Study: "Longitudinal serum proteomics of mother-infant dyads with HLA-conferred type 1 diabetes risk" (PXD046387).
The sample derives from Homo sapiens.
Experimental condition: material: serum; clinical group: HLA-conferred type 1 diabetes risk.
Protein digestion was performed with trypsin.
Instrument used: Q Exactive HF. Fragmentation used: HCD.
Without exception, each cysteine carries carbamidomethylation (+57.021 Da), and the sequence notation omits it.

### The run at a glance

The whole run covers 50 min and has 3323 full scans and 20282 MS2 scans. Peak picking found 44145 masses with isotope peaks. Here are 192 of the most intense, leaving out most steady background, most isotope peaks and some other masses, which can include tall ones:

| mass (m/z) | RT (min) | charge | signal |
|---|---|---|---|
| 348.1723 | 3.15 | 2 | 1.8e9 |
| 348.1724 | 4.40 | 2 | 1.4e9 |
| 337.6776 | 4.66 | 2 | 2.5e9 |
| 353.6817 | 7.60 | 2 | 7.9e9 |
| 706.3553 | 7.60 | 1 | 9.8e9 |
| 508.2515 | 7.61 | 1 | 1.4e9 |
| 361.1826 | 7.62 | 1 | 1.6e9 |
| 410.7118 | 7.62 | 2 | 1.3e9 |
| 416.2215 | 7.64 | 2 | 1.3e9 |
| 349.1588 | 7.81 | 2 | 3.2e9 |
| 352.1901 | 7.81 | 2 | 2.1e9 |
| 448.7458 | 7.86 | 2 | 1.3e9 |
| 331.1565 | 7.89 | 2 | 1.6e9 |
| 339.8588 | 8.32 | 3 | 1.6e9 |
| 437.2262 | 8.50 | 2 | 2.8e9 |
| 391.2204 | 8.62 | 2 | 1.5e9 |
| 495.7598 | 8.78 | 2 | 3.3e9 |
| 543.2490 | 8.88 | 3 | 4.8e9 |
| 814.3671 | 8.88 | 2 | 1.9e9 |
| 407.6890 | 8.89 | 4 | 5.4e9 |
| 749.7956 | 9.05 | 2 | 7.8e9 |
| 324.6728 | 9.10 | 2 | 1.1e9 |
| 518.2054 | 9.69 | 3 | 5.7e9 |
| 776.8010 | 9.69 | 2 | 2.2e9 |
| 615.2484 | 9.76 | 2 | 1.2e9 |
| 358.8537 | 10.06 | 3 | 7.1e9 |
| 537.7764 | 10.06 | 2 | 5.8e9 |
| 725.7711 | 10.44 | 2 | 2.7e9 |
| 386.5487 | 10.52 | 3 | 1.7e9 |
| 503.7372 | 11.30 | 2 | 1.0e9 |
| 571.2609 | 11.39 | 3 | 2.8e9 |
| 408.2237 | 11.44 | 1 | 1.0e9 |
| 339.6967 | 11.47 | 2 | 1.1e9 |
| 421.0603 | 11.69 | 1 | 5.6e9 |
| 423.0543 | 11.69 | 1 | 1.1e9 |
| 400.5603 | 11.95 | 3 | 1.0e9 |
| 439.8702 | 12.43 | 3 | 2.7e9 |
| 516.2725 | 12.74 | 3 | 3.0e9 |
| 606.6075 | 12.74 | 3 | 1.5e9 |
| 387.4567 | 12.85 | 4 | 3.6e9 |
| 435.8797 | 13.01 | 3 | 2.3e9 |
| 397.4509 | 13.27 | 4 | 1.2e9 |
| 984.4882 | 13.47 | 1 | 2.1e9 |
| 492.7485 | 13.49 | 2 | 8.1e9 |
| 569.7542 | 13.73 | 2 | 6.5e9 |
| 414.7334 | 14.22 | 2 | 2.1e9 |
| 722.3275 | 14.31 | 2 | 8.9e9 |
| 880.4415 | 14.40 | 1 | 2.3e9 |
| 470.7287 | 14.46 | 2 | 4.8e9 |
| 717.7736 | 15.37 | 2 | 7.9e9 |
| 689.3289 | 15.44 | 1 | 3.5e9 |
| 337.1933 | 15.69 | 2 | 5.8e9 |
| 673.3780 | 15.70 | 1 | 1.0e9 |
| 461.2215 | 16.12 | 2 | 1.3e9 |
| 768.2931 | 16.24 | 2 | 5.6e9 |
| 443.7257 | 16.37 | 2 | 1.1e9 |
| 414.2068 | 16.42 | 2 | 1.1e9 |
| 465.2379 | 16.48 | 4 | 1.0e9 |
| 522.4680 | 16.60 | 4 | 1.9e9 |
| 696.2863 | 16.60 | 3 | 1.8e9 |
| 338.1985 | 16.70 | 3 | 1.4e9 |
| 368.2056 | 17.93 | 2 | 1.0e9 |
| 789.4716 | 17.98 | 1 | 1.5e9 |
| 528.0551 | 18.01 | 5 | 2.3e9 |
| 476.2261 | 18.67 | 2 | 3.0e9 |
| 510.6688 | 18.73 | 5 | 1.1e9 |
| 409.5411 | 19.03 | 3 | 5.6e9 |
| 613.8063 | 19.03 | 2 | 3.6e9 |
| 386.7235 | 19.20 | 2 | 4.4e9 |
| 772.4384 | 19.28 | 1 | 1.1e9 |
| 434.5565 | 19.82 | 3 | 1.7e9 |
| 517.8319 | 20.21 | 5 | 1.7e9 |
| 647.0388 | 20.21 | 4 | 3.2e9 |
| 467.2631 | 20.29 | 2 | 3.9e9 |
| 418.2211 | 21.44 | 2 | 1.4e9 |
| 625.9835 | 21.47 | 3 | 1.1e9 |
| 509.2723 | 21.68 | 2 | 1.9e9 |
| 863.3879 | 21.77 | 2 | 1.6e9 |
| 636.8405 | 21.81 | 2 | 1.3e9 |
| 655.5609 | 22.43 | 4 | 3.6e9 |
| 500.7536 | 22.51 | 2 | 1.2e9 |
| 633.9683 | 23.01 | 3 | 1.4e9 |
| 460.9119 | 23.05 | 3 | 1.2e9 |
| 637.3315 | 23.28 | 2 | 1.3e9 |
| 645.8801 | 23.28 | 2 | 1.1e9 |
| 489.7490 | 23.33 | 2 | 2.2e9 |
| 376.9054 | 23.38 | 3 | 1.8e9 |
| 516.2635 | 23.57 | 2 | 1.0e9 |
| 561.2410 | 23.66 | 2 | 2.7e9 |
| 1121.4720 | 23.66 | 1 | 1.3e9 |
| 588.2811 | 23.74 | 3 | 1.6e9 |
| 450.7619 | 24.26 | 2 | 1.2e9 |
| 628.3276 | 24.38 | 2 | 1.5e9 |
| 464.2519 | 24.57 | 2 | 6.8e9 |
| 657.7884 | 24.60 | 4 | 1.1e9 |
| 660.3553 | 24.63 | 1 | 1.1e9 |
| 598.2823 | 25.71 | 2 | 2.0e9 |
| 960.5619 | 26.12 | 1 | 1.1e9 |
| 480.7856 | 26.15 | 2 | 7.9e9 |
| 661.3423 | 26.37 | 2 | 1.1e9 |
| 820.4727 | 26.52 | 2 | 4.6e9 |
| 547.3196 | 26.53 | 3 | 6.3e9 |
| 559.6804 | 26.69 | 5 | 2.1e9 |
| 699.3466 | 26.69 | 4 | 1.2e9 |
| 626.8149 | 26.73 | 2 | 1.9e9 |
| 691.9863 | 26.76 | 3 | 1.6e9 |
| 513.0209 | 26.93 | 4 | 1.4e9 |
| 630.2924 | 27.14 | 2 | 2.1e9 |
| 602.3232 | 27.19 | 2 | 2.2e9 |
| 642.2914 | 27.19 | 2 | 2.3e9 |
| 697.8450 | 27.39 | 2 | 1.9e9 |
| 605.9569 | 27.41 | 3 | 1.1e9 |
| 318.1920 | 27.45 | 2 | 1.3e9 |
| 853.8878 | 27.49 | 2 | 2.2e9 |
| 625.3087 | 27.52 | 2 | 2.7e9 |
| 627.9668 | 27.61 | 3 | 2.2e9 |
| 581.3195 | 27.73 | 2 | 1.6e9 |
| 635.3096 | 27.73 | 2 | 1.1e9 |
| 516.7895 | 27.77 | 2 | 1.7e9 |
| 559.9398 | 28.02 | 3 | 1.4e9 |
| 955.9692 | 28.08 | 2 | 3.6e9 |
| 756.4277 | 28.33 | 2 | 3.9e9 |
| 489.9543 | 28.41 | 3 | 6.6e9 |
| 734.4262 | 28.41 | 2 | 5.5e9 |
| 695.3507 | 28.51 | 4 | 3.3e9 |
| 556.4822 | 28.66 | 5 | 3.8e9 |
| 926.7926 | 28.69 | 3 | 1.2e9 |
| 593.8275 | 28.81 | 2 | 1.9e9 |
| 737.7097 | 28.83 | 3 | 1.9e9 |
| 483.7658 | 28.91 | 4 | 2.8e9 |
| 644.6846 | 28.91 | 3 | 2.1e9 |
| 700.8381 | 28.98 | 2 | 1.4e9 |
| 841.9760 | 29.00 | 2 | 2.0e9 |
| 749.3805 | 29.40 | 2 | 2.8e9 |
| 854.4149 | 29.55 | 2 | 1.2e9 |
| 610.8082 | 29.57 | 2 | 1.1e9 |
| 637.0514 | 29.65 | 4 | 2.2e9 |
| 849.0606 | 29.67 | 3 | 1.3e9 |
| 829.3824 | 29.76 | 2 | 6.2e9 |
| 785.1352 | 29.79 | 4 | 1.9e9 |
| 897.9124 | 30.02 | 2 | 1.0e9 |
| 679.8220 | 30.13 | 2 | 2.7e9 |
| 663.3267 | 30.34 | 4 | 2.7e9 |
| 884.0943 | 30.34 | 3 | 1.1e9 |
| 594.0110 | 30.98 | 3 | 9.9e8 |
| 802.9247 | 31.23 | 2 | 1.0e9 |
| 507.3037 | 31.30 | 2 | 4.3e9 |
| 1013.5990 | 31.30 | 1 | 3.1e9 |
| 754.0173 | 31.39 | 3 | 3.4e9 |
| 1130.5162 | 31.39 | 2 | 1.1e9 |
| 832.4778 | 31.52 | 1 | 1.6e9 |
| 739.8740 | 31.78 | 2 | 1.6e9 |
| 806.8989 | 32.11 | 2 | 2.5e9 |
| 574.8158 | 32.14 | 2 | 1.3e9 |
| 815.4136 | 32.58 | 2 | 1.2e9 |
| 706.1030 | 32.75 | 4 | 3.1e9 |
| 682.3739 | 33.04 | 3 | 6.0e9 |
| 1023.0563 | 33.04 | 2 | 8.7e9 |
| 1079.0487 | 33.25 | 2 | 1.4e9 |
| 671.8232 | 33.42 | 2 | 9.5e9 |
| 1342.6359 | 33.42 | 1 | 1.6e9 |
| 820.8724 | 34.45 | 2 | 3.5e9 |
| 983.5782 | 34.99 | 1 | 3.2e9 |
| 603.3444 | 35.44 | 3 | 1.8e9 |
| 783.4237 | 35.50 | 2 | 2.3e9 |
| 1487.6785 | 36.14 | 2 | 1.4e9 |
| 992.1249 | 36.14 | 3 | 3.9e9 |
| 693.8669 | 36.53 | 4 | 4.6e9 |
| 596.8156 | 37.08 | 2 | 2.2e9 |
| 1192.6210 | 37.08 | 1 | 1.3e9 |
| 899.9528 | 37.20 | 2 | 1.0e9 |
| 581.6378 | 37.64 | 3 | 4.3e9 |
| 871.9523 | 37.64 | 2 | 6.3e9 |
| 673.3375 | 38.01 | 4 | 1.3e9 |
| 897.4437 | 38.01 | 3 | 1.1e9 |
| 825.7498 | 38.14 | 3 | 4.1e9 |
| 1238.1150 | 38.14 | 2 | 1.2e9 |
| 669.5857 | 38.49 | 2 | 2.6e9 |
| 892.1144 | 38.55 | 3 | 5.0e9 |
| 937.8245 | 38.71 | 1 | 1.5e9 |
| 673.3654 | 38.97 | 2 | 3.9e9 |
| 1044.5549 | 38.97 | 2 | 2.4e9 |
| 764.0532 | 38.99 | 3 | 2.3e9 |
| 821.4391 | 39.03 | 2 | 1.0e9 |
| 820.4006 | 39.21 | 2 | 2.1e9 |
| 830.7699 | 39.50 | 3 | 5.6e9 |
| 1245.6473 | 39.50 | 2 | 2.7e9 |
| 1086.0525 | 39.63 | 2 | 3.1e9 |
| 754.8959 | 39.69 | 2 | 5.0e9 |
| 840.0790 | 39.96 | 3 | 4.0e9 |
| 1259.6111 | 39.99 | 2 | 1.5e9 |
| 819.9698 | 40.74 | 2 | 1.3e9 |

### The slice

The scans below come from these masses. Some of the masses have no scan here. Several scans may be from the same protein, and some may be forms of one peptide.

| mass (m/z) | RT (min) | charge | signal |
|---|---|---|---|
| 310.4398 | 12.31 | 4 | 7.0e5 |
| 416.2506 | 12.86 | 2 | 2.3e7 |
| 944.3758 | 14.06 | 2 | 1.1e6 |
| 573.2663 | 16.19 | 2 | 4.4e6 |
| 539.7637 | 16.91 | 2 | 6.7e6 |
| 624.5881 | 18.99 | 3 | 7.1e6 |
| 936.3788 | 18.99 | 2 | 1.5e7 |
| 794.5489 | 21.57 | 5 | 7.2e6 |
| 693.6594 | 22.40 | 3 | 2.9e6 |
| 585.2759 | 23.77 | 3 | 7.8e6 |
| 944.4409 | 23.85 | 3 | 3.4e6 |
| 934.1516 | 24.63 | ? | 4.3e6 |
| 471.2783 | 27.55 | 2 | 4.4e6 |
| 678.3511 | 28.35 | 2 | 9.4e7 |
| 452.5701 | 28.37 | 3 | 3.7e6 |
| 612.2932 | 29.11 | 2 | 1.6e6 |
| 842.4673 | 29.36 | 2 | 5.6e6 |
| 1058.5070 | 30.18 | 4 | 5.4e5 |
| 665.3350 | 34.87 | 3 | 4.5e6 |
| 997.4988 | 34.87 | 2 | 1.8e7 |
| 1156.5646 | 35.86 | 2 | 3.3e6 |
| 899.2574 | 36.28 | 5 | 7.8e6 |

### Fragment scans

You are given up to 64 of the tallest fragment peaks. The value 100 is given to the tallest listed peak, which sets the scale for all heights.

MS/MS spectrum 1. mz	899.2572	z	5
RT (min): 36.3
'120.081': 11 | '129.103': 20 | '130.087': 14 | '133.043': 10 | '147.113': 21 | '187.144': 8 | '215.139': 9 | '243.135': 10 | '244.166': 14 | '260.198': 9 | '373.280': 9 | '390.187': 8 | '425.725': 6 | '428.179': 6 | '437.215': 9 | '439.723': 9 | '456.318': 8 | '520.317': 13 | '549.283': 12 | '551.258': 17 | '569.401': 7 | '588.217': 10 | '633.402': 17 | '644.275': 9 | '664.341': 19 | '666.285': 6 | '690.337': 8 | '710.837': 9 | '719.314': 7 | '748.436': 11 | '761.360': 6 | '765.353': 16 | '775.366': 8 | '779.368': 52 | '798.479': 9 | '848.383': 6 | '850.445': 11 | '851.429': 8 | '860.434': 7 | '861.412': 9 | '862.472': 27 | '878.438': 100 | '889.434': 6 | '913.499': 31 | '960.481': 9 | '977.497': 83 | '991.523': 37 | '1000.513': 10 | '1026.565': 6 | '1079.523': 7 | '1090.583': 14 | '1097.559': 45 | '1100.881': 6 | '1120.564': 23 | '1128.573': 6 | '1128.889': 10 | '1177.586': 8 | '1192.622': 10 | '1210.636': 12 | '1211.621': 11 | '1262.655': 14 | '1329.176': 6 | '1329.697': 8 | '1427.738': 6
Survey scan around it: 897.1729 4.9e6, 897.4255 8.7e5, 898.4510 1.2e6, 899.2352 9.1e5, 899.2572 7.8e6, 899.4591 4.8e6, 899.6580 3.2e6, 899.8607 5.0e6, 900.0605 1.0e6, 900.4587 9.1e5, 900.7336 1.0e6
Shortlist:
  LGEHNIDVLEGNEQFINAAKIITHPNFNGNTLDNDIM(+15.99)LIK at M+1	speculative
  LGEHNIDVLEGNEQFINAAKIITHPNFN(+0.98)GNTLDNDIM(+15.99)LIK	speculative
  LGEHNIDVLEGNEQ(+0.98)FINAAKIITHPNFNGNTLDNDIM(+15.99)LIK	speculative
  LGEHNIDVLEGNEQFIN(+0.98)AAKIITHPNFNGNTLDNDIM(+15.99)LIK	speculative
Protein: Trypsin (P00761, Sus scrofa), a common contaminant, if the peptide is right
Interpreted peaks (first sequence): 120.081 F immonium, 129.103 y_1-H2O, 130.087 y_1-NH3, 147.113 y_1, 187.144 y_3 2+, 215.139 int IT, 243.135 int LE, 260.198 y_2, 373.280 y_3, 390.187 b_7 2+, 437.215 b_4, 439.723 b_8 2+, 456.318 y_4-CH4SO, 520.317 y_4, 551.258 b_5, 569.401 y_5-CH4SO, 633.402 y_5, 644.275 int PNFNGN, 664.341 b_6, 710.837 b_13 2+, 761.360 b_7-H2O, 779.368 b_7, 798.479 y_7-CH4SO, 850.445 a_8, 860.434 b_8-H2O, 861.412 b_8-NH3, 862.472 y_7, 878.438 b_8, 913.499 y_8-CH4SO, 977.497 y_8, 991.523 b_9, 1090.583 y_9, 1100.881 b_30 3+, 1120.564 b_10, 1177.586 b_11

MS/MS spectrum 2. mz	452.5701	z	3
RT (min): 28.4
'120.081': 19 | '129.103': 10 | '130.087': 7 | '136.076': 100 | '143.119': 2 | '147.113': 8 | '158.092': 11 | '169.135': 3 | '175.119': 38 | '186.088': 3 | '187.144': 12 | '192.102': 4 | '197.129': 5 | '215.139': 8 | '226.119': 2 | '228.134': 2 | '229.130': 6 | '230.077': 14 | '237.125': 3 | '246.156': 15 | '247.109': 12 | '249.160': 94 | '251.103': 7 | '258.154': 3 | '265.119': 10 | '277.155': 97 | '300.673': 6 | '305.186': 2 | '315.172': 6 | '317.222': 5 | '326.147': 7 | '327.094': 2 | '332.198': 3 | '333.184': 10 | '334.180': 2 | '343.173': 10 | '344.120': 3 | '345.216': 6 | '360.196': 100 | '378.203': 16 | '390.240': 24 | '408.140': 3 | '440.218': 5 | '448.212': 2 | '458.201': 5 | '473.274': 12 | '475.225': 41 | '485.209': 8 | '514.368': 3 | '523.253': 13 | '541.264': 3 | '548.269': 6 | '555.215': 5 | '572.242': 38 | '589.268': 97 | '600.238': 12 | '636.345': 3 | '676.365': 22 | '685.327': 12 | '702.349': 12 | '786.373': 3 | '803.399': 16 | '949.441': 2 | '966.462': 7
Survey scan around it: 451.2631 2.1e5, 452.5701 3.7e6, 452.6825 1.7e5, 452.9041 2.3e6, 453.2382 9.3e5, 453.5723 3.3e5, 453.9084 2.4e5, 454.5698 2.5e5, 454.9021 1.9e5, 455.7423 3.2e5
Shortlist:
  IYLYTLNDNAR	firm
Protein: Fibronectin (FN1, P02751)
Interpreted peaks: 136.076 Y immonium, 158.092 y_1-NH3, 175.119 y_1, 186.088 int NA, 187.144 int TL-CO, 197.129 int TL-H2O, 215.139 int TL, 228.134 int LN, 229.130 y_2-NH3, 230.077 int ND, 237.125 int YT-CO, 246.156 y_2, 247.109 int YT-H2O, 249.160 a_2, 265.119 int YT, 277.155 b_2, 343.173 y_3-NH3, 344.120 int NDN, 360.196 y_3, 378.203 int LYT, 390.240 b_3, 440.218 int YLY, 458.201 y_4-NH3, 475.225 y_4, 541.264 int YLYT, 572.242 y_5-NH3, 589.268 y_5, 636.345 b_5-H2O, 685.327 y_6-NH3, 702.349 y_6, 786.373 y_7-NH3, 803.399 y_7, 949.441 y_8-NH3, 966.462 y_8

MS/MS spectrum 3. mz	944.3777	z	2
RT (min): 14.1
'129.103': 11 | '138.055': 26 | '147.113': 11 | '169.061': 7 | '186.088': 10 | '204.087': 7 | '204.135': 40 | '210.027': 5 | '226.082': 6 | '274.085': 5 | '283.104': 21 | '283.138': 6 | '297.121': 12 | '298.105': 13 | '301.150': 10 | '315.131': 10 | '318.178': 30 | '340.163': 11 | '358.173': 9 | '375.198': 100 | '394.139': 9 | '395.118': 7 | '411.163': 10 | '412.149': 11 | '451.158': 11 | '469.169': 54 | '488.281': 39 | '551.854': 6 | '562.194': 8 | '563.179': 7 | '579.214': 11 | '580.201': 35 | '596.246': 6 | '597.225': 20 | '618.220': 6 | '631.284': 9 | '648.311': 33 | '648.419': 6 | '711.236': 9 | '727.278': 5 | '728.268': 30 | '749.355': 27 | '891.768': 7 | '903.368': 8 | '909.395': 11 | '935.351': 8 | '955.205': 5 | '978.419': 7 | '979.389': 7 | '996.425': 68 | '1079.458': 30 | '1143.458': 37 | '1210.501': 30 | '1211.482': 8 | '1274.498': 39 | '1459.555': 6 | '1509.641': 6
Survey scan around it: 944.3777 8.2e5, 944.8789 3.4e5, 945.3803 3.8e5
Shortlist:
  QGENGQMM(+15.99)SCTCLGNGK	firm
Protein: Fibronectin (FN1, P02751)
Interpreted peaks: 129.103 y_1-H2O, 147.113 y_1, 169.061 b_2-NH3, 186.088 b_2, 204.135 y_2, 297.121 b_3-H2O, 298.105 b_3-NH3, 301.150 y_3-NH3, 315.131 b_3, 318.178 y_3, 358.173 y_4-NH3, 375.198 y_4, 411.163 b_4-H2O, 412.149 b_4-NH3, 469.169 b_5-NH3, 488.281 y_5, 596.246 b_6-H2O, 597.225 b_6-NH3, 631.284 y_6-NH3, 648.311 y_6, 727.278 b_7-H2O, 728.268 b_7-NH3, 749.355 y_7, 909.395 y_8, 978.419 y_9-H2O, 979.389 y_9-NH3, 996.425 y_9, 1079.458 y_10-CH4SO, 1143.458 y_10, 1210.501 y_11-CH4SO, 1274.498 y_11, 1459.555 y_13

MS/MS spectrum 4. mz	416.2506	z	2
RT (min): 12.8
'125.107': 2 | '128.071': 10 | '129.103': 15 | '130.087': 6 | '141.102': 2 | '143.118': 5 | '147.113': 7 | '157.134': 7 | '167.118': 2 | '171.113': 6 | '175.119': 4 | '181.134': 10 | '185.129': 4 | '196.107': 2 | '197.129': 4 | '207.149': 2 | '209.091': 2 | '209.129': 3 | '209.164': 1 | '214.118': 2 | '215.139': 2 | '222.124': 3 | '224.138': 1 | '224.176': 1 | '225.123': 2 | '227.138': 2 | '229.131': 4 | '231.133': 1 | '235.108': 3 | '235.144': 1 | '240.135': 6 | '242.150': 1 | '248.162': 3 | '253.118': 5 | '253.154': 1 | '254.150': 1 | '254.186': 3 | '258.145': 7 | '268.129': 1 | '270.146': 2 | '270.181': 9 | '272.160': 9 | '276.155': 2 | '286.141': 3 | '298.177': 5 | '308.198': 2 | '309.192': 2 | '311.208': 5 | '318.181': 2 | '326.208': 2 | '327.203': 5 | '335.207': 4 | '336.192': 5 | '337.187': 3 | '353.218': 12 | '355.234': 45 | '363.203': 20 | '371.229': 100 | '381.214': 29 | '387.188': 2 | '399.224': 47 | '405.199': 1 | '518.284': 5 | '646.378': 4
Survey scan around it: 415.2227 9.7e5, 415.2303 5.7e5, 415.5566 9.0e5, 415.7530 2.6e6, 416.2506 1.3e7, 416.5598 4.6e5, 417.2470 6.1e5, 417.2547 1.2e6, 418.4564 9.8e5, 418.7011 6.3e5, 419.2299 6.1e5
Shortlist: no peptide assigned

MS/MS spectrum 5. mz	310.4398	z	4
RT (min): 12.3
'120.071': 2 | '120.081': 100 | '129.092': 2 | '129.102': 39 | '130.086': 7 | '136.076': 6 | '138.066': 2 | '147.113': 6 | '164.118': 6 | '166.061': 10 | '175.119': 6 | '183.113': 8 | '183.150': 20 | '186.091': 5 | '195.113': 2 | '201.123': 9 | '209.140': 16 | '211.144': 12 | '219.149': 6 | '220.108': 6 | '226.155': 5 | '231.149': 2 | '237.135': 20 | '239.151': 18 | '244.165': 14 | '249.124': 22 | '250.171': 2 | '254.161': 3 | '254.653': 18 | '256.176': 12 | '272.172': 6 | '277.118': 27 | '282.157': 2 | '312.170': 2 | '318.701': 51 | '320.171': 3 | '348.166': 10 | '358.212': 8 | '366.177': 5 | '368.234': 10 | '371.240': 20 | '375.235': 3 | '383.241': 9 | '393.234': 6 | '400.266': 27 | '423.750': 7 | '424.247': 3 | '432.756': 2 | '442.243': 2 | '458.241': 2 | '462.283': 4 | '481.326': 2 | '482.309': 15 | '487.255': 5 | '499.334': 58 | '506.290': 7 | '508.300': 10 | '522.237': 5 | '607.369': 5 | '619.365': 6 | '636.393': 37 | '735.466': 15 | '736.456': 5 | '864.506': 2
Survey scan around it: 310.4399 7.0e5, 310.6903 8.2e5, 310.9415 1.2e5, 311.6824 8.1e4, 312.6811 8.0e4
Shortlist:
  KVFEVHVRPK	firm
Protein: Intercellular adhesion molecule 2 (ICAM2, P13598)
Interpreted peaks: 120.081 F immonium, 129.102 y_1-H2O, 130.086 y_1-NH3, 147.113 y_1, 209.140 int VH-CO, 211.144 b_2-NH3, 226.155 y_2-H2O, 237.135 int VH, 244.165 y_2, 249.124 int FE-CO, 250.171 y_4 2+, 254.161 int RP, 256.176 int VR, 277.118 int FE, 318.701 y_5 2+, 348.166 int EVH-H2O, 358.212 b_3-NH3, 366.177 int EVH, 368.234 y_6 2+, 375.235 b_3, 383.241 y_3-NH3, 393.234 int HVR, 400.266 y_3, 423.750 y_7-H2O 2+, 424.247 y_7-NH3 2+, 432.756 y_7 2+, 481.326 y_4-H2O, 482.309 y_4-NH3, 487.255 b_4-NH3, 499.334 y_4, 506.290 y_8 2+, 619.365 y_5-NH3, 636.393 y_5, 735.466 y_6, 864.506 y_7

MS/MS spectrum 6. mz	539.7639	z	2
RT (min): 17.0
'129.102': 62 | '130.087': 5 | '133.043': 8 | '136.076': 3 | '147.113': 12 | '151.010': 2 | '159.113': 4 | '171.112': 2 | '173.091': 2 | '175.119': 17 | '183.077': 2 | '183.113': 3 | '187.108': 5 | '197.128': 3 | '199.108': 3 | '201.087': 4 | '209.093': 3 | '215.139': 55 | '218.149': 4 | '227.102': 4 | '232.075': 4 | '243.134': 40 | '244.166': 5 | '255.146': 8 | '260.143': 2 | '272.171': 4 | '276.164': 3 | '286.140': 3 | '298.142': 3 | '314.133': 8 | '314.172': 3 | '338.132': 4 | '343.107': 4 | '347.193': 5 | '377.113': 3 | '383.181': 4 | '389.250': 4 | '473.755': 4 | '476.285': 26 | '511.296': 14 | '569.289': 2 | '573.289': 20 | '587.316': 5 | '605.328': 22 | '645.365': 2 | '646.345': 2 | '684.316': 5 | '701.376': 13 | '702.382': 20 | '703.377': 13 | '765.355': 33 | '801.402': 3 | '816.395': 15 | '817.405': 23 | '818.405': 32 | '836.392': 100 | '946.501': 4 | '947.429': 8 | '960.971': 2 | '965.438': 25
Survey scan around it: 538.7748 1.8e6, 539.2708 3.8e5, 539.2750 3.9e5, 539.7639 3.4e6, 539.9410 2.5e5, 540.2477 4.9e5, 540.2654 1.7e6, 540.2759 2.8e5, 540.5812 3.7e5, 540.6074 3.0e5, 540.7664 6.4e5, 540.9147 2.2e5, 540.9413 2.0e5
Shortlist:
  LEACESLTR	firm
Protein: Hepatocyte growth factor activator serine protease (HGFAC, Q04756)
Interpreted peaks: 133.043 C(cam) immonium, 173.091 int EA-CO, 175.119 y_1, 183.077 int EA-H2O, 201.087 int EA, 215.139 a_2, 232.075 int AC, 243.134 b_2, 276.164 y_2, 314.172 b_3, 377.113 int CES, 383.181 y_6 2+, 389.250 y_3, 476.285 y_4, 587.316 y_5-H2O, 605.328 y_5, 765.355 y_6, 836.392 y_7, 947.429 y_8-H2O, 965.438 y_8

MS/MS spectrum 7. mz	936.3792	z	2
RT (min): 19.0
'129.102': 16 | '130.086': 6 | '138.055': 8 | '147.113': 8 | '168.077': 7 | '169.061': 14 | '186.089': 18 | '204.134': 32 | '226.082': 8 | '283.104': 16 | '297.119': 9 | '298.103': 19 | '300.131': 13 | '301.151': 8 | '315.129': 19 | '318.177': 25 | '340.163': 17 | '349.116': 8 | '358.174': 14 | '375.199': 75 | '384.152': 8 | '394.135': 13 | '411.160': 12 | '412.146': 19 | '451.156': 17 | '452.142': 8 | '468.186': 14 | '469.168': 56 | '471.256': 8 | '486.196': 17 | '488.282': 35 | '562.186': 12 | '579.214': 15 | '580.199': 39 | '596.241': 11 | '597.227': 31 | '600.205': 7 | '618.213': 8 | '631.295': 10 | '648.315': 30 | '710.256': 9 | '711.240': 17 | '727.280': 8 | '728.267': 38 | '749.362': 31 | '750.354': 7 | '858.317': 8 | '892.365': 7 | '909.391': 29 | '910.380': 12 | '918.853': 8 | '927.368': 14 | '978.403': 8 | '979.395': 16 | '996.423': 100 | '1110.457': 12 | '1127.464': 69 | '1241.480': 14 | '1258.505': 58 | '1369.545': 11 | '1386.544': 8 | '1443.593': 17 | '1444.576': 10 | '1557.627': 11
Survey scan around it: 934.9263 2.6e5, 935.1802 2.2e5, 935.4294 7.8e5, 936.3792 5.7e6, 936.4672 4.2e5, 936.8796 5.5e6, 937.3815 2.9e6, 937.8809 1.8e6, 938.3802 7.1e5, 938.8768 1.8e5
Relative to scan 3, this peptide measures about 16.00 Da lighter. Recurring here: scan 3's y_2, y_3, y_4, y_5, y_6, y_7, y_8 and y_9. Shifted by that mass: that scan's y_10 to 1127.464, y_11 to 1258.505.
Shortlist:
  QGENGQMMSCTCLGNGK	firm
Protein: Fibronectin (FN1, P02751)
Interpreted peaks: 129.102 y_1-H2O, 130.086 y_1-NH3, 147.113 y_1, 168.077 b_2-H2O, 169.061 b_2-NH3, 186.089 b_2, 204.134 y_2, 297.119 b_3-H2O, 298.103 b_3-NH3, 300.131 int NGQ, 301.151 y_3-NH3, 315.129 b_3, 318.177 y_3, 349.116 int SCT, 358.174 y_4-NH3, 375.199 y_4, 411.160 b_4-H2O, 412.146 b_4-NH3, 468.186 b_5-H2O, 469.168 b_5-NH3, 471.256 y_5-NH3, 486.196 b_5, 488.282 y_5, 596.241 b_6-H2O, 597.227 b_6-NH3, 648.315 y_6, 727.280 b_7-H2O, 728.267 b_7-NH3, 749.362 y_7, 858.317 b_8-H2O, 892.365 y_8-NH3, 909.391 y_8, 927.368 p-H2O 2+, 979.395 y_9-NH3, 996.423 y_9, 1127.464 y_10, 1241.480 y_11-NH3, 1258.505 y_11, 1369.545 y_12-NH3, 1443.593 y_13, 1557.627 y_14

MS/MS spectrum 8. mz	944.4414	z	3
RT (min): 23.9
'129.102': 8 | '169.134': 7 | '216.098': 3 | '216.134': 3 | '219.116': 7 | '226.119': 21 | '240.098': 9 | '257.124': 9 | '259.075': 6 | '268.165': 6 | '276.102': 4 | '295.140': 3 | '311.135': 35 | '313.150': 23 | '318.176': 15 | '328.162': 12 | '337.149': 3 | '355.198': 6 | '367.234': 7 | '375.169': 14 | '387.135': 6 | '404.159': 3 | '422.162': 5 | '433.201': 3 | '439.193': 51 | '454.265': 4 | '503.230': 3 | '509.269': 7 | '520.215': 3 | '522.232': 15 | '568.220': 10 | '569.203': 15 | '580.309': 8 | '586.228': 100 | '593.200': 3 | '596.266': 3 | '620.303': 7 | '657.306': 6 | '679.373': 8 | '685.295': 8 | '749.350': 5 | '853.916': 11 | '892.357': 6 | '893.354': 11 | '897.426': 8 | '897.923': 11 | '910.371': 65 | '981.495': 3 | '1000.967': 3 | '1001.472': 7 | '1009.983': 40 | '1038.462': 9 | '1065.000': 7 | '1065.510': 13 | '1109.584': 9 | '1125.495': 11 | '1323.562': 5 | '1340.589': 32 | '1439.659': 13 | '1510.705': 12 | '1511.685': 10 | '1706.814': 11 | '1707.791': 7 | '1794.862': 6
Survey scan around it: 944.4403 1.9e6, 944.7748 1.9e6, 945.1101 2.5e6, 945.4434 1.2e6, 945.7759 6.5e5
Shortlist:
  (-17.03)-QAQQM(+15.99)VQPQSPVAVSQSKPGCYDNGK	firm
Protein: Fibronectin (FN1, P02751)
Interpreted peaks: 129.102 y_1-H2O, 216.098 int QS, 216.134 int SK, 226.119 int QP, 257.124 int QQ, 268.165 int PVA, 276.102 int QM(+15.99), 295.140 int PQS-H2O, 311.135 b_3, 313.150 int PQS, 318.176 y_3, 328.162 int AQQ, 355.198 int SPVA, 367.234 int PVAV, 375.169 int QM(+15.99)V, 404.159 int QQM(+15.99), 422.162 b_4-NH3, 433.201 y_4, 439.193 b_4, 454.265 int PVAVS, 503.230 int QQM(+15.99)V, 509.269 int PQSPV, 522.232 b_5-CH4SO, 568.220 b_5-H2O, 569.203 b_5-NH3, 580.309 int PQSPVA, 586.228 b_5, 593.200 int PGCYD, 596.266 y_5, 657.306 a_6, 685.295 b_6, 853.916 y_16 2+, 892.357 y_8-H2O, 897.426 y_17 2+, 897.923 y_17 2+ isotope, 910.371 y_8, 1038.462 b_9, 1065.000 y_20-H2O 2+, 1065.510 y_20-H2O 2+ isotope, 1125.495 b_10, 1323.562 y_12-NH3, 1340.589 y_12, 1439.659 y_13, 1510.705 y_14, 1706.814 b_16

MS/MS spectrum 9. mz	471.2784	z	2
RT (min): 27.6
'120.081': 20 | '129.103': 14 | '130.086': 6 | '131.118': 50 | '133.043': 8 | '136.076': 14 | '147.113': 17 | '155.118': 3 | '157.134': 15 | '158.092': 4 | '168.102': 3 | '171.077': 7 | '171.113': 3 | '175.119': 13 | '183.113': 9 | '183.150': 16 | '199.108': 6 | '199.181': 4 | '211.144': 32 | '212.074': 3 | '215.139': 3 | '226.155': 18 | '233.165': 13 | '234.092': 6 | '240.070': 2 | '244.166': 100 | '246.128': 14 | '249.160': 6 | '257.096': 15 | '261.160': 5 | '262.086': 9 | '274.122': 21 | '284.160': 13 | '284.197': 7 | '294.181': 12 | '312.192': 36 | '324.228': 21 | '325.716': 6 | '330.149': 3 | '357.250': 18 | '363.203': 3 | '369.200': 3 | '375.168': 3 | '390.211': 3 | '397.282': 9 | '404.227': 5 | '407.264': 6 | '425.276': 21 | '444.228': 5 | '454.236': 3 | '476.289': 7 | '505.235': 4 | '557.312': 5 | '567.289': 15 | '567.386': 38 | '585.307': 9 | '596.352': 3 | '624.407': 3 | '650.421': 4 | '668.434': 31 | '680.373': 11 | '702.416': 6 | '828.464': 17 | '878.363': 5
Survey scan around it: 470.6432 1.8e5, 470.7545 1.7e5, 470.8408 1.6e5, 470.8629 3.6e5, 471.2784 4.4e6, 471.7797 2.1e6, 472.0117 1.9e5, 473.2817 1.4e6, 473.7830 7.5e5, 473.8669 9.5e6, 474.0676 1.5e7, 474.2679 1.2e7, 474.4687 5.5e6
Shortlist:
  LCTPLLPK	firm
Protein: Properdin (CFP, P27918)
Interpreted peaks: 129.103 y_1-H2O, 130.086 y_1-NH3, 133.043 C(cam) immonium, 147.113 y_1, 226.155 y_2-H2O, 244.166 y_2, 246.128 a_2, 274.122 b_2, 284.197 y_5 2+, 294.181 int TPL-H2O, 312.192 int TPL, 324.228 int PLL, 325.716 y_6-H2O 2+, 357.250 y_3, 375.168 b_3, 425.276 int TPLL, 557.312 a_5, 567.386 y_5, 585.307 b_5, 650.421 y_6-H2O, 668.434 y_6, 828.464 y_7

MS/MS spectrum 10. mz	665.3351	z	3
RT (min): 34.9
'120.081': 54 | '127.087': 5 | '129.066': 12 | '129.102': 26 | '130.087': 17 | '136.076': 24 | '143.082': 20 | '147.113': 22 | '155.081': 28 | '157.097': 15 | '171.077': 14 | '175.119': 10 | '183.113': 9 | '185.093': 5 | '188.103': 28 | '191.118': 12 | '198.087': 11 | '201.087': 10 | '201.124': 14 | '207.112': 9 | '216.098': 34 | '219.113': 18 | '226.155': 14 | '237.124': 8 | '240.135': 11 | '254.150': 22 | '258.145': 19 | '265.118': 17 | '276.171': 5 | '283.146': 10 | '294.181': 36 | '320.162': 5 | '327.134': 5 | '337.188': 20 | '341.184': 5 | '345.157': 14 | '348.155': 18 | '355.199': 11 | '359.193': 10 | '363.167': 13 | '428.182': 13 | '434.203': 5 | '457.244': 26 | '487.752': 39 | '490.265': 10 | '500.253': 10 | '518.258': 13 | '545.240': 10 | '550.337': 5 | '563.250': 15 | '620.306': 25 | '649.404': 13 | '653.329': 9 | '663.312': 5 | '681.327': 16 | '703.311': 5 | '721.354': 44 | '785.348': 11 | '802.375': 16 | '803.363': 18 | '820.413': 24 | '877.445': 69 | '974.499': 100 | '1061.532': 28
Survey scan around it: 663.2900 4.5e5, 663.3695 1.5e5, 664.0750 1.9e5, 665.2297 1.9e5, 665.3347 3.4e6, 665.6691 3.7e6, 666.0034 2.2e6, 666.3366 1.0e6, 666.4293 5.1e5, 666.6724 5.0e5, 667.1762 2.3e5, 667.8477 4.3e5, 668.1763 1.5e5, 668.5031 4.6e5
Shortlist:
  NTFAEVTGLSPGVTYYFK	firm
Protein: Fibronectin (FN1, P02751)
Interpreted peaks: 120.081 F immonium, 127.087 int PG-CO, 129.102 y_1-H2O, 130.087 y_1-NH3, 136.076 Y immonium, 147.113 y_1, 155.081 int PG, 157.097 int GV, 183.113 int VT-H2O, 185.093 int SP, 188.103 a_2, 191.118 int FA-CO, 198.087 b_2-H2O, 201.087 int AE, 201.124 int VT, 216.098 b_2, 219.113 int FA, 237.124 int TY-CO, 240.135 int VTG-H2O, 254.150 int PGV, 258.145 int VTG, 265.118 int TY, 276.171 y_2-H2O, 294.181 y_2, 320.162 int TFA, 327.134 int YY, 341.184 int SPGV, 345.157 b_3-H2O, 348.155 int FAE, 355.199 int GLSP, 359.193 int TGLS, 363.167 b_3, 428.182 int TYY, 434.203 b_4, 457.244 y_3, 487.752 y_8 2+, 518.258 int PGVTY, 545.240 b_5-H2O, 563.250 b_5, 620.306 y_4, 681.327 int PGVTYY, 721.354 y_5, 802.375 b_8-H2O, 803.363 b_8-NH3, 877.445 y_7, 974.499 y_8, 1061.532 y_9

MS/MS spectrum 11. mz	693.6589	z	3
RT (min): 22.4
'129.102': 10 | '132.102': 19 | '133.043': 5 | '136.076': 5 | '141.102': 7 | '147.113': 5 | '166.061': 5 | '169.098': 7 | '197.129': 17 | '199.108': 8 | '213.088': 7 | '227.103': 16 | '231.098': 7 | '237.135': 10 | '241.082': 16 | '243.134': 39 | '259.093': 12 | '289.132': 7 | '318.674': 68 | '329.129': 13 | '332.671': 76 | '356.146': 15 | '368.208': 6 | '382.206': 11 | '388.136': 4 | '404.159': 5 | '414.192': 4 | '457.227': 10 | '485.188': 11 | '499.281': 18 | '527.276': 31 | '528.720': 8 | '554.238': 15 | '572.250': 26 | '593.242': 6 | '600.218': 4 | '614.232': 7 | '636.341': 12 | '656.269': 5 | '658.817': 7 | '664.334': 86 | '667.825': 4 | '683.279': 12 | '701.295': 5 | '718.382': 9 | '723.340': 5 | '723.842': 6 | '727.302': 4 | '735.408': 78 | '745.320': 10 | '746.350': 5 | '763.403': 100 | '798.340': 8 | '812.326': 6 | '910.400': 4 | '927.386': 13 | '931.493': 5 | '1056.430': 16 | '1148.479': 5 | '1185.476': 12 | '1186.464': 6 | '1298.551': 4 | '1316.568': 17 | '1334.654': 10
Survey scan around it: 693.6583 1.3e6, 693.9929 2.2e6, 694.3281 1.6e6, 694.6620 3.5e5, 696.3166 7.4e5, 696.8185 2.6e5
Shortlist:
  RPCLHVPACKDPEEEEL	good
Protein: Properdin (CFP, P27918)
Interpreted peaks: 132.102 y_1, 133.043 C(cam) immonium, 141.102 int PA-CO, 169.098 int PA, 197.129 int VP, 199.108 int PE-CO, 213.088 int DP, 227.103 int PE, 231.098 int EE-CO, 237.135 b_2-NH3, 241.082 int EE-H2O, 243.134 y_2-H2O, 259.093 int EE, 289.132 int CK, 329.129 int PAC, 332.671 b_5 2+, 356.146 int PEE, 382.206 b_6 2+, 388.136 int EEE, 404.159 int CKD, 414.192 b_3, 485.188 int PEEE, 499.281 a_4, 527.276 b_4, 572.250 int PACKD, 614.232 int PEEEE, 636.341 a_5, 658.817 b_11-H2O 2+, 664.334 b_5, 667.825 b_11 2+, 735.408 a_6, 745.320 y_6, 763.403 b_6, 931.493 b_8, 1148.479 y_9, 1298.551 y_11-H2O, 1316.568 y_11, 1334.654 b_11

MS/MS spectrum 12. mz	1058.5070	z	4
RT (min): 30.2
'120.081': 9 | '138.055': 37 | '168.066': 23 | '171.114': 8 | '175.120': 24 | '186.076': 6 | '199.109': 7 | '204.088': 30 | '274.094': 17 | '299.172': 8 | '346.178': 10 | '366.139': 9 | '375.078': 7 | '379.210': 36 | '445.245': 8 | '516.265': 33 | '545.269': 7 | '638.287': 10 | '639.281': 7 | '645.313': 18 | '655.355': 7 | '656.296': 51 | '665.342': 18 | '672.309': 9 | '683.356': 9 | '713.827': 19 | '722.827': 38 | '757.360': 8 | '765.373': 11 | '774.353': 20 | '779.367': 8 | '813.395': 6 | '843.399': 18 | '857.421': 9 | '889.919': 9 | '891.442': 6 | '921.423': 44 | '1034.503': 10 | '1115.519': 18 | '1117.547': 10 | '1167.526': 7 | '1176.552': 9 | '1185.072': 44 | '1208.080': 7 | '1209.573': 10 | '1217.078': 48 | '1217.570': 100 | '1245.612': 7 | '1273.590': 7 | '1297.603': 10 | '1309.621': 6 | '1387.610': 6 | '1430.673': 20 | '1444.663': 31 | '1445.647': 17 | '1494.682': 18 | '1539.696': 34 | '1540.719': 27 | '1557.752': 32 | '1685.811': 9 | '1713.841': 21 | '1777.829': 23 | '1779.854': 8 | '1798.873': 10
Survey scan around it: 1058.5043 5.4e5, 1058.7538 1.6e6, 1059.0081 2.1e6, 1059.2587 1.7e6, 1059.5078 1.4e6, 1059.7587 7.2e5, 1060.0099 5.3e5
Shortlist:
  TPFVTHPGYDTGNGIQLPGTSGQQPSVGQQM(+15.99)IFEEHGFR	firm
Protein: Fibronectin (FN1, P02751)
Interpreted peaks: 120.081 F immonium, 171.114 a_2, 175.120 y_1, 199.109 b_2, 299.172 int GIQ, 346.178 b_3, 379.210 y_3, 445.245 b_4, 516.265 y_4, 645.313 y_5, 655.355 a_6, 665.342 b_6-H2O, 683.356 b_6, 713.827 b_14-H2O 2+, 722.827 b_14 2+, 774.353 y_6, 779.367 b_15 2+, 843.399 b_16 2+, 891.442 b_17-NH3 2+, 921.423 y_7, 1034.503 y_8, 1115.519 b_10, 1117.547 y_9-CH4SO, 1185.072 y_22-CH4SO 2+, 1208.080 y_22-H2O 2+, 1217.078 y_22 2+, 1217.570 y_22 2+ isotope, 1245.612 y_10-CH4SO, 1273.590 b_12, 1309.621 y_10, 1387.610 b_13, 1444.663 b_14, 1494.682 y_12, 1539.696 b_15-H2O, 1540.719 b_15-NH3, 1557.752 b_15, 1685.811 b_16, 1713.841 y_15-CH4SO, 1777.829 y_15, 1798.873 b_17

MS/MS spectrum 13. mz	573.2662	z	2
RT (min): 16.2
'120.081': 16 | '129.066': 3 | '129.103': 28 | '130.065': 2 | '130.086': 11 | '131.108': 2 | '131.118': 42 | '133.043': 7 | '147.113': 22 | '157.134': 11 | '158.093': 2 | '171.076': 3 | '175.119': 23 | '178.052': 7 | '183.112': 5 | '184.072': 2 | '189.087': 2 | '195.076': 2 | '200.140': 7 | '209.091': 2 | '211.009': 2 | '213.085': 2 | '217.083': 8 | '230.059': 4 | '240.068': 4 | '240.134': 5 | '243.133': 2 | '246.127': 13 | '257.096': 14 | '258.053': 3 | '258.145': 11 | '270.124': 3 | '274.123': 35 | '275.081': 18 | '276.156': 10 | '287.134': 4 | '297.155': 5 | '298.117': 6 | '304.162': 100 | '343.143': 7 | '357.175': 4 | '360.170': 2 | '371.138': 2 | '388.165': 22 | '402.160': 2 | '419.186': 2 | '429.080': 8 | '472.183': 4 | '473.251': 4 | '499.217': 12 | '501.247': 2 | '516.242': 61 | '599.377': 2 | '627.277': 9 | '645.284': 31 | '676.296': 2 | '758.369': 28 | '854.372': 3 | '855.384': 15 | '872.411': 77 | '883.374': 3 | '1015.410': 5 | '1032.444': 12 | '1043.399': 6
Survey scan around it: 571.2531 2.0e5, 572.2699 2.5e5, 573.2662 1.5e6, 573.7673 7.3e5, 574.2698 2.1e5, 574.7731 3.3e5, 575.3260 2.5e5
Shortlist:
  LCNIEPDER	firm
Protein: Hepatocyte growth factor activator serine protease (HGFAC, Q04756)
Interpreted peaks: 133.043 C(cam) immonium, 158.093 y_1-NH3, 175.119 y_1, 213.085 int PD, 243.133 int IE, 246.127 a_2, 274.123 b_2, 275.081 int CN, 287.134 y_2-NH3, 304.162 y_2, 357.175 int NIE, 360.170 a_3, 371.138 b_3-NH3, 388.165 b_3, 402.160 y_3-NH3, 419.186 y_3, 473.251 a_4, 499.217 y_4-NH3, 501.247 b_4, 516.242 y_4, 627.277 y_5-H2O, 645.284 y_5, 758.369 y_6, 855.384 y_7-NH3, 872.411 y_7, 1015.410 y_8-NH3, 1032.444 y_8

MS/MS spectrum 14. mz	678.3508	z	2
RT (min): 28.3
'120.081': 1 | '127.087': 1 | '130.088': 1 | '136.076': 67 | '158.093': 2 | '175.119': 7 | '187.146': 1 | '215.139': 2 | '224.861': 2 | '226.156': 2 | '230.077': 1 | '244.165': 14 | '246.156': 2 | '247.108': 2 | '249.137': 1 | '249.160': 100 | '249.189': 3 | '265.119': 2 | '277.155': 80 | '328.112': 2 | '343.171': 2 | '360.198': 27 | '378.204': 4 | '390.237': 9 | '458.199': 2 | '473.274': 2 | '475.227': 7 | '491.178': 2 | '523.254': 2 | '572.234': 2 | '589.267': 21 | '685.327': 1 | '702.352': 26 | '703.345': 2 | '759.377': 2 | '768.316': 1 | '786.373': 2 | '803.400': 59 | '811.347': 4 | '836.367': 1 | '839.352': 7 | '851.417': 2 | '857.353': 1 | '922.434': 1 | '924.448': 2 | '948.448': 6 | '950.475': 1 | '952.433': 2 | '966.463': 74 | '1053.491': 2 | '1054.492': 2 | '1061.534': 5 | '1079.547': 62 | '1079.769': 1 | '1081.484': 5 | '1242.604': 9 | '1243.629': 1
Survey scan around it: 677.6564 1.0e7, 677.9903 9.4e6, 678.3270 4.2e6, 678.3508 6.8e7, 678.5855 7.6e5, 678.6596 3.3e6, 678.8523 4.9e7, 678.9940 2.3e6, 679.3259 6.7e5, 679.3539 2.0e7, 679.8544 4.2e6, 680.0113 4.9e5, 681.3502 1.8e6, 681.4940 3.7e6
Same neutral mass as scan 2, at another charge and at about the same time. The peaks in common include scan 2's y_1, y_2, y_3, y_4, y_5, y_6, y_7 and y_8.
Shortlist:
  IYLYTLNDNAR	firm
Protein: Fibronectin (FN1, P02751)
Interpreted peaks: 136.076 Y immonium, 158.093 y_1-NH3, 175.119 y_1, 187.146 int TL-CO, 215.139 int TL, 230.077 int ND, 246.156 y_2, 247.108 int YT-H2O, 249.160 a_2, 265.119 int YT, 277.155 b_2, 343.171 y_3-NH3, 360.198 y_3, 378.204 int LYT, 390.237 b_3, 458.199 y_4-NH3, 475.227 y_4, 589.267 y_5, 685.327 y_6-NH3, 702.352 y_6, 786.373 y_7-NH3, 803.400 y_7, 948.448 y_8-H2O, 966.463 y_8, 1061.534 y_9-H2O, 1079.547 y_9, 1242.604 y_10

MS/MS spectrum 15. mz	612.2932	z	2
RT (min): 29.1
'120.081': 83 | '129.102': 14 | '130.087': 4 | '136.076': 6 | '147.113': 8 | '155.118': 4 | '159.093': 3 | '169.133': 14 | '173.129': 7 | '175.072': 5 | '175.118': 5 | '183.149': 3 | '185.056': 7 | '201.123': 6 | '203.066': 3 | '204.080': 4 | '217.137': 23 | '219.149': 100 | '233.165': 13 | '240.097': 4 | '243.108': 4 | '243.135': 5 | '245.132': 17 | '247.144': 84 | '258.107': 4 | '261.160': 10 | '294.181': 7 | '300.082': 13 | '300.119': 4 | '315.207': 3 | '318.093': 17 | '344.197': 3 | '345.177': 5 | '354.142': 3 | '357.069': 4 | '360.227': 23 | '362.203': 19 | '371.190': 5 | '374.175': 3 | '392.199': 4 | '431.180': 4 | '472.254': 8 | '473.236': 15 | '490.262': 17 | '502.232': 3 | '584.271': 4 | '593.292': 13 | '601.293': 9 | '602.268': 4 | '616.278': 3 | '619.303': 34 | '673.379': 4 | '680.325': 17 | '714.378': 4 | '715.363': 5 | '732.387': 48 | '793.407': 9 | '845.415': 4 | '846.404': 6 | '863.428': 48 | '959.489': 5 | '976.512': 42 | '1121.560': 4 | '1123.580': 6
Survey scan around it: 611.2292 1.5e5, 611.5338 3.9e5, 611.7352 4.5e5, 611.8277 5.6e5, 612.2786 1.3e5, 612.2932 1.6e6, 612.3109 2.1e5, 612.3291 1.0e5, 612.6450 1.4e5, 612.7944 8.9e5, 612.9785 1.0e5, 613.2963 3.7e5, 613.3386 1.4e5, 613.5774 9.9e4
Shortlist:
  DSDLLSPSDFK	firm
Protein: Mannan-binding lectin serine protease 1 (MASP1, P48740)
Interpreted peaks: 120.081 F immonium, 129.102 y_1-H2O, 130.087 y_1-NH3, 147.113 y_1, 175.072 a_2, 185.056 b_2-H2O, 203.066 b_2, 294.181 y_2, 300.082 b_3-H2O, 300.119 int PSD, 318.093 b_3, 431.180 b_4, 593.292 y_5, 680.325 y_6, 793.407 y_7

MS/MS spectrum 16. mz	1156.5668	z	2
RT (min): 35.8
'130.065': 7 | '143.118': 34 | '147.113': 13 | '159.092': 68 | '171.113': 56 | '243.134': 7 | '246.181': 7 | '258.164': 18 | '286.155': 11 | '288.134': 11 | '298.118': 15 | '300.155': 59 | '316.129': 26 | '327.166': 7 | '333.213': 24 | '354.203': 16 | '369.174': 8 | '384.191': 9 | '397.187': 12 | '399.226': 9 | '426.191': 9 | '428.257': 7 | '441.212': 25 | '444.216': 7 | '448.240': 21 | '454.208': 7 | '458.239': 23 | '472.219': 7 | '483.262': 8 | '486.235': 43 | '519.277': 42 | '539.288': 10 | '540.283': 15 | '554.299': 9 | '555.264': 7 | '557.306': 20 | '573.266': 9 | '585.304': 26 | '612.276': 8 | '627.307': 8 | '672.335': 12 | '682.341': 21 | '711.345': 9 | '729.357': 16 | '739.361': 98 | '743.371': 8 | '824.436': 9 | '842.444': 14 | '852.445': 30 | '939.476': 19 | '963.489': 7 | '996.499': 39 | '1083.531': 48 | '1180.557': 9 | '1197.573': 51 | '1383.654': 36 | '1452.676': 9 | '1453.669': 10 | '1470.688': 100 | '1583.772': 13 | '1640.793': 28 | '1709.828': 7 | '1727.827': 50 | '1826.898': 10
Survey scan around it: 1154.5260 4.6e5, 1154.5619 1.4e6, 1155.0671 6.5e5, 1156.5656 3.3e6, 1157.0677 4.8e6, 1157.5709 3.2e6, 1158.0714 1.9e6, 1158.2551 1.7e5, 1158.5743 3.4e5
Shortlist:
  GLEWVSGISWNSGSIGYADSVK	firm
Protein: Immunoglobulin heavy variable 3-9 (IGHV3-9, P01782)
Interpreted peaks: 143.118 a_2, 147.113 y_1, 159.092 W immonium, 171.113 b_2, 243.134 int LE, 246.181 y_2, 286.155 int WV, 288.134 int EW-CO, 298.118 int EW-H2O, 300.155 b_3, 316.129 int EW, 333.213 y_3, 448.240 y_4, 458.239 a_4, 486.235 b_4, 519.277 y_5, 557.306 a_5, 585.304 b_5, 672.335 b_6, 682.341 y_6, 711.345 b_7-H2O, 729.357 b_7, 739.361 y_7, 824.436 b_8-H2O, 842.444 b_8, 852.445 y_8, 939.476 y_9, 996.499 y_10, 1083.531 y_11, 1180.557 y_12-NH3, 1197.573 y_12, 1383.654 y_13, 1452.676 y_14-H2O, 1453.669 y_14-NH3, 1470.688 y_14, 1583.772 y_15, 1640.793 y_16, 1709.828 y_17-H2O, 1727.827 y_17, 1826.898 y_18

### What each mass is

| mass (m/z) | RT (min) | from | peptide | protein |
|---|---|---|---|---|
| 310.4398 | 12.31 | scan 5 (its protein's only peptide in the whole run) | KVFEVHVRPK | ICAM2 (rests on one peptide) |
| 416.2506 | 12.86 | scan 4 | not assigned | - |
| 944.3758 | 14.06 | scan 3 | QGENGQMM(+15.99)SCTCLGNGK | FN1 |
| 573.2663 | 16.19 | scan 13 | LCNIEPDER | HGFAC |
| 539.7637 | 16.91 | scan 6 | LEACESLTR | HGFAC |
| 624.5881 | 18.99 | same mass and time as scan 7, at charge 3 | QGENGQMMSCTCLGNGK | FN1 |
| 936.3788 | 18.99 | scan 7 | QGENGQMMSCTCLGNGK | FN1 |
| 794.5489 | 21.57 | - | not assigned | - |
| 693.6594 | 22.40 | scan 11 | RPCLHVPACKDPEEEEL | CFP |
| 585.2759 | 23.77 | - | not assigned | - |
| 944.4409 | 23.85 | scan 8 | (-17.03)-QAQQM(+15.99)VQPQSPVAVSQSKPGCYDNGK | FN1 |
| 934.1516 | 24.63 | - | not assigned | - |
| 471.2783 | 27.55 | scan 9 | LCTPLLPK | CFP |
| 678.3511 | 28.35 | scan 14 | IYLYTLNDNAR | FN1 |
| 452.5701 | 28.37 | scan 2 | IYLYTLNDNAR | FN1 |
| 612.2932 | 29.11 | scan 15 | DSDLLSPSDFK | MASP1 |
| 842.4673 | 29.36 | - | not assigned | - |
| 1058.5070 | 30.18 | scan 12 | TPFVTHPGYDTGNGIQLPGTSGQQPSVGQQM(+15.99)IFEEHGFR | FN1 |
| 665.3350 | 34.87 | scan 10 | NTFAEVTGLSPGVTYYFK | FN1 |
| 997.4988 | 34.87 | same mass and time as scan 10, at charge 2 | NTFAEVTGLSPGVTYYFK | FN1 |
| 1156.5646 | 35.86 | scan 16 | GLEWVSGISWNSGSIGYADSVK | IGHV3-9 |
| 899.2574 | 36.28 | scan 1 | LGEHNIDVLEGNEQFINAAKIITHPNFNGNTLDNDIM(+15.99)LIK at M+1 (only a guess) | Trypsin (P00761) of Sus scrofa, a contaminant, if the peptide is right |

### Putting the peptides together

- Scans 2, 3, 7, 8, 10, 12 and 14: 5 peptides of Fibronectin (FN1, P02751). These scans cover residues 32-57, 959-976, 1972-1982, 2111-2149 and 2358-2374 of its 2477 residues.
- Scans 6 and 13: 2 peptides of Hepatocyte growth factor activator serine protease (HGFAC, Q04756). These scans cover residues 277-285 and 364-372 of its 655 residues.
- Scans 9 and 11: 2 peptides of Properdin (CFP, P27918). These scans cover residues 406-413 and 453-469 of its 469 residues.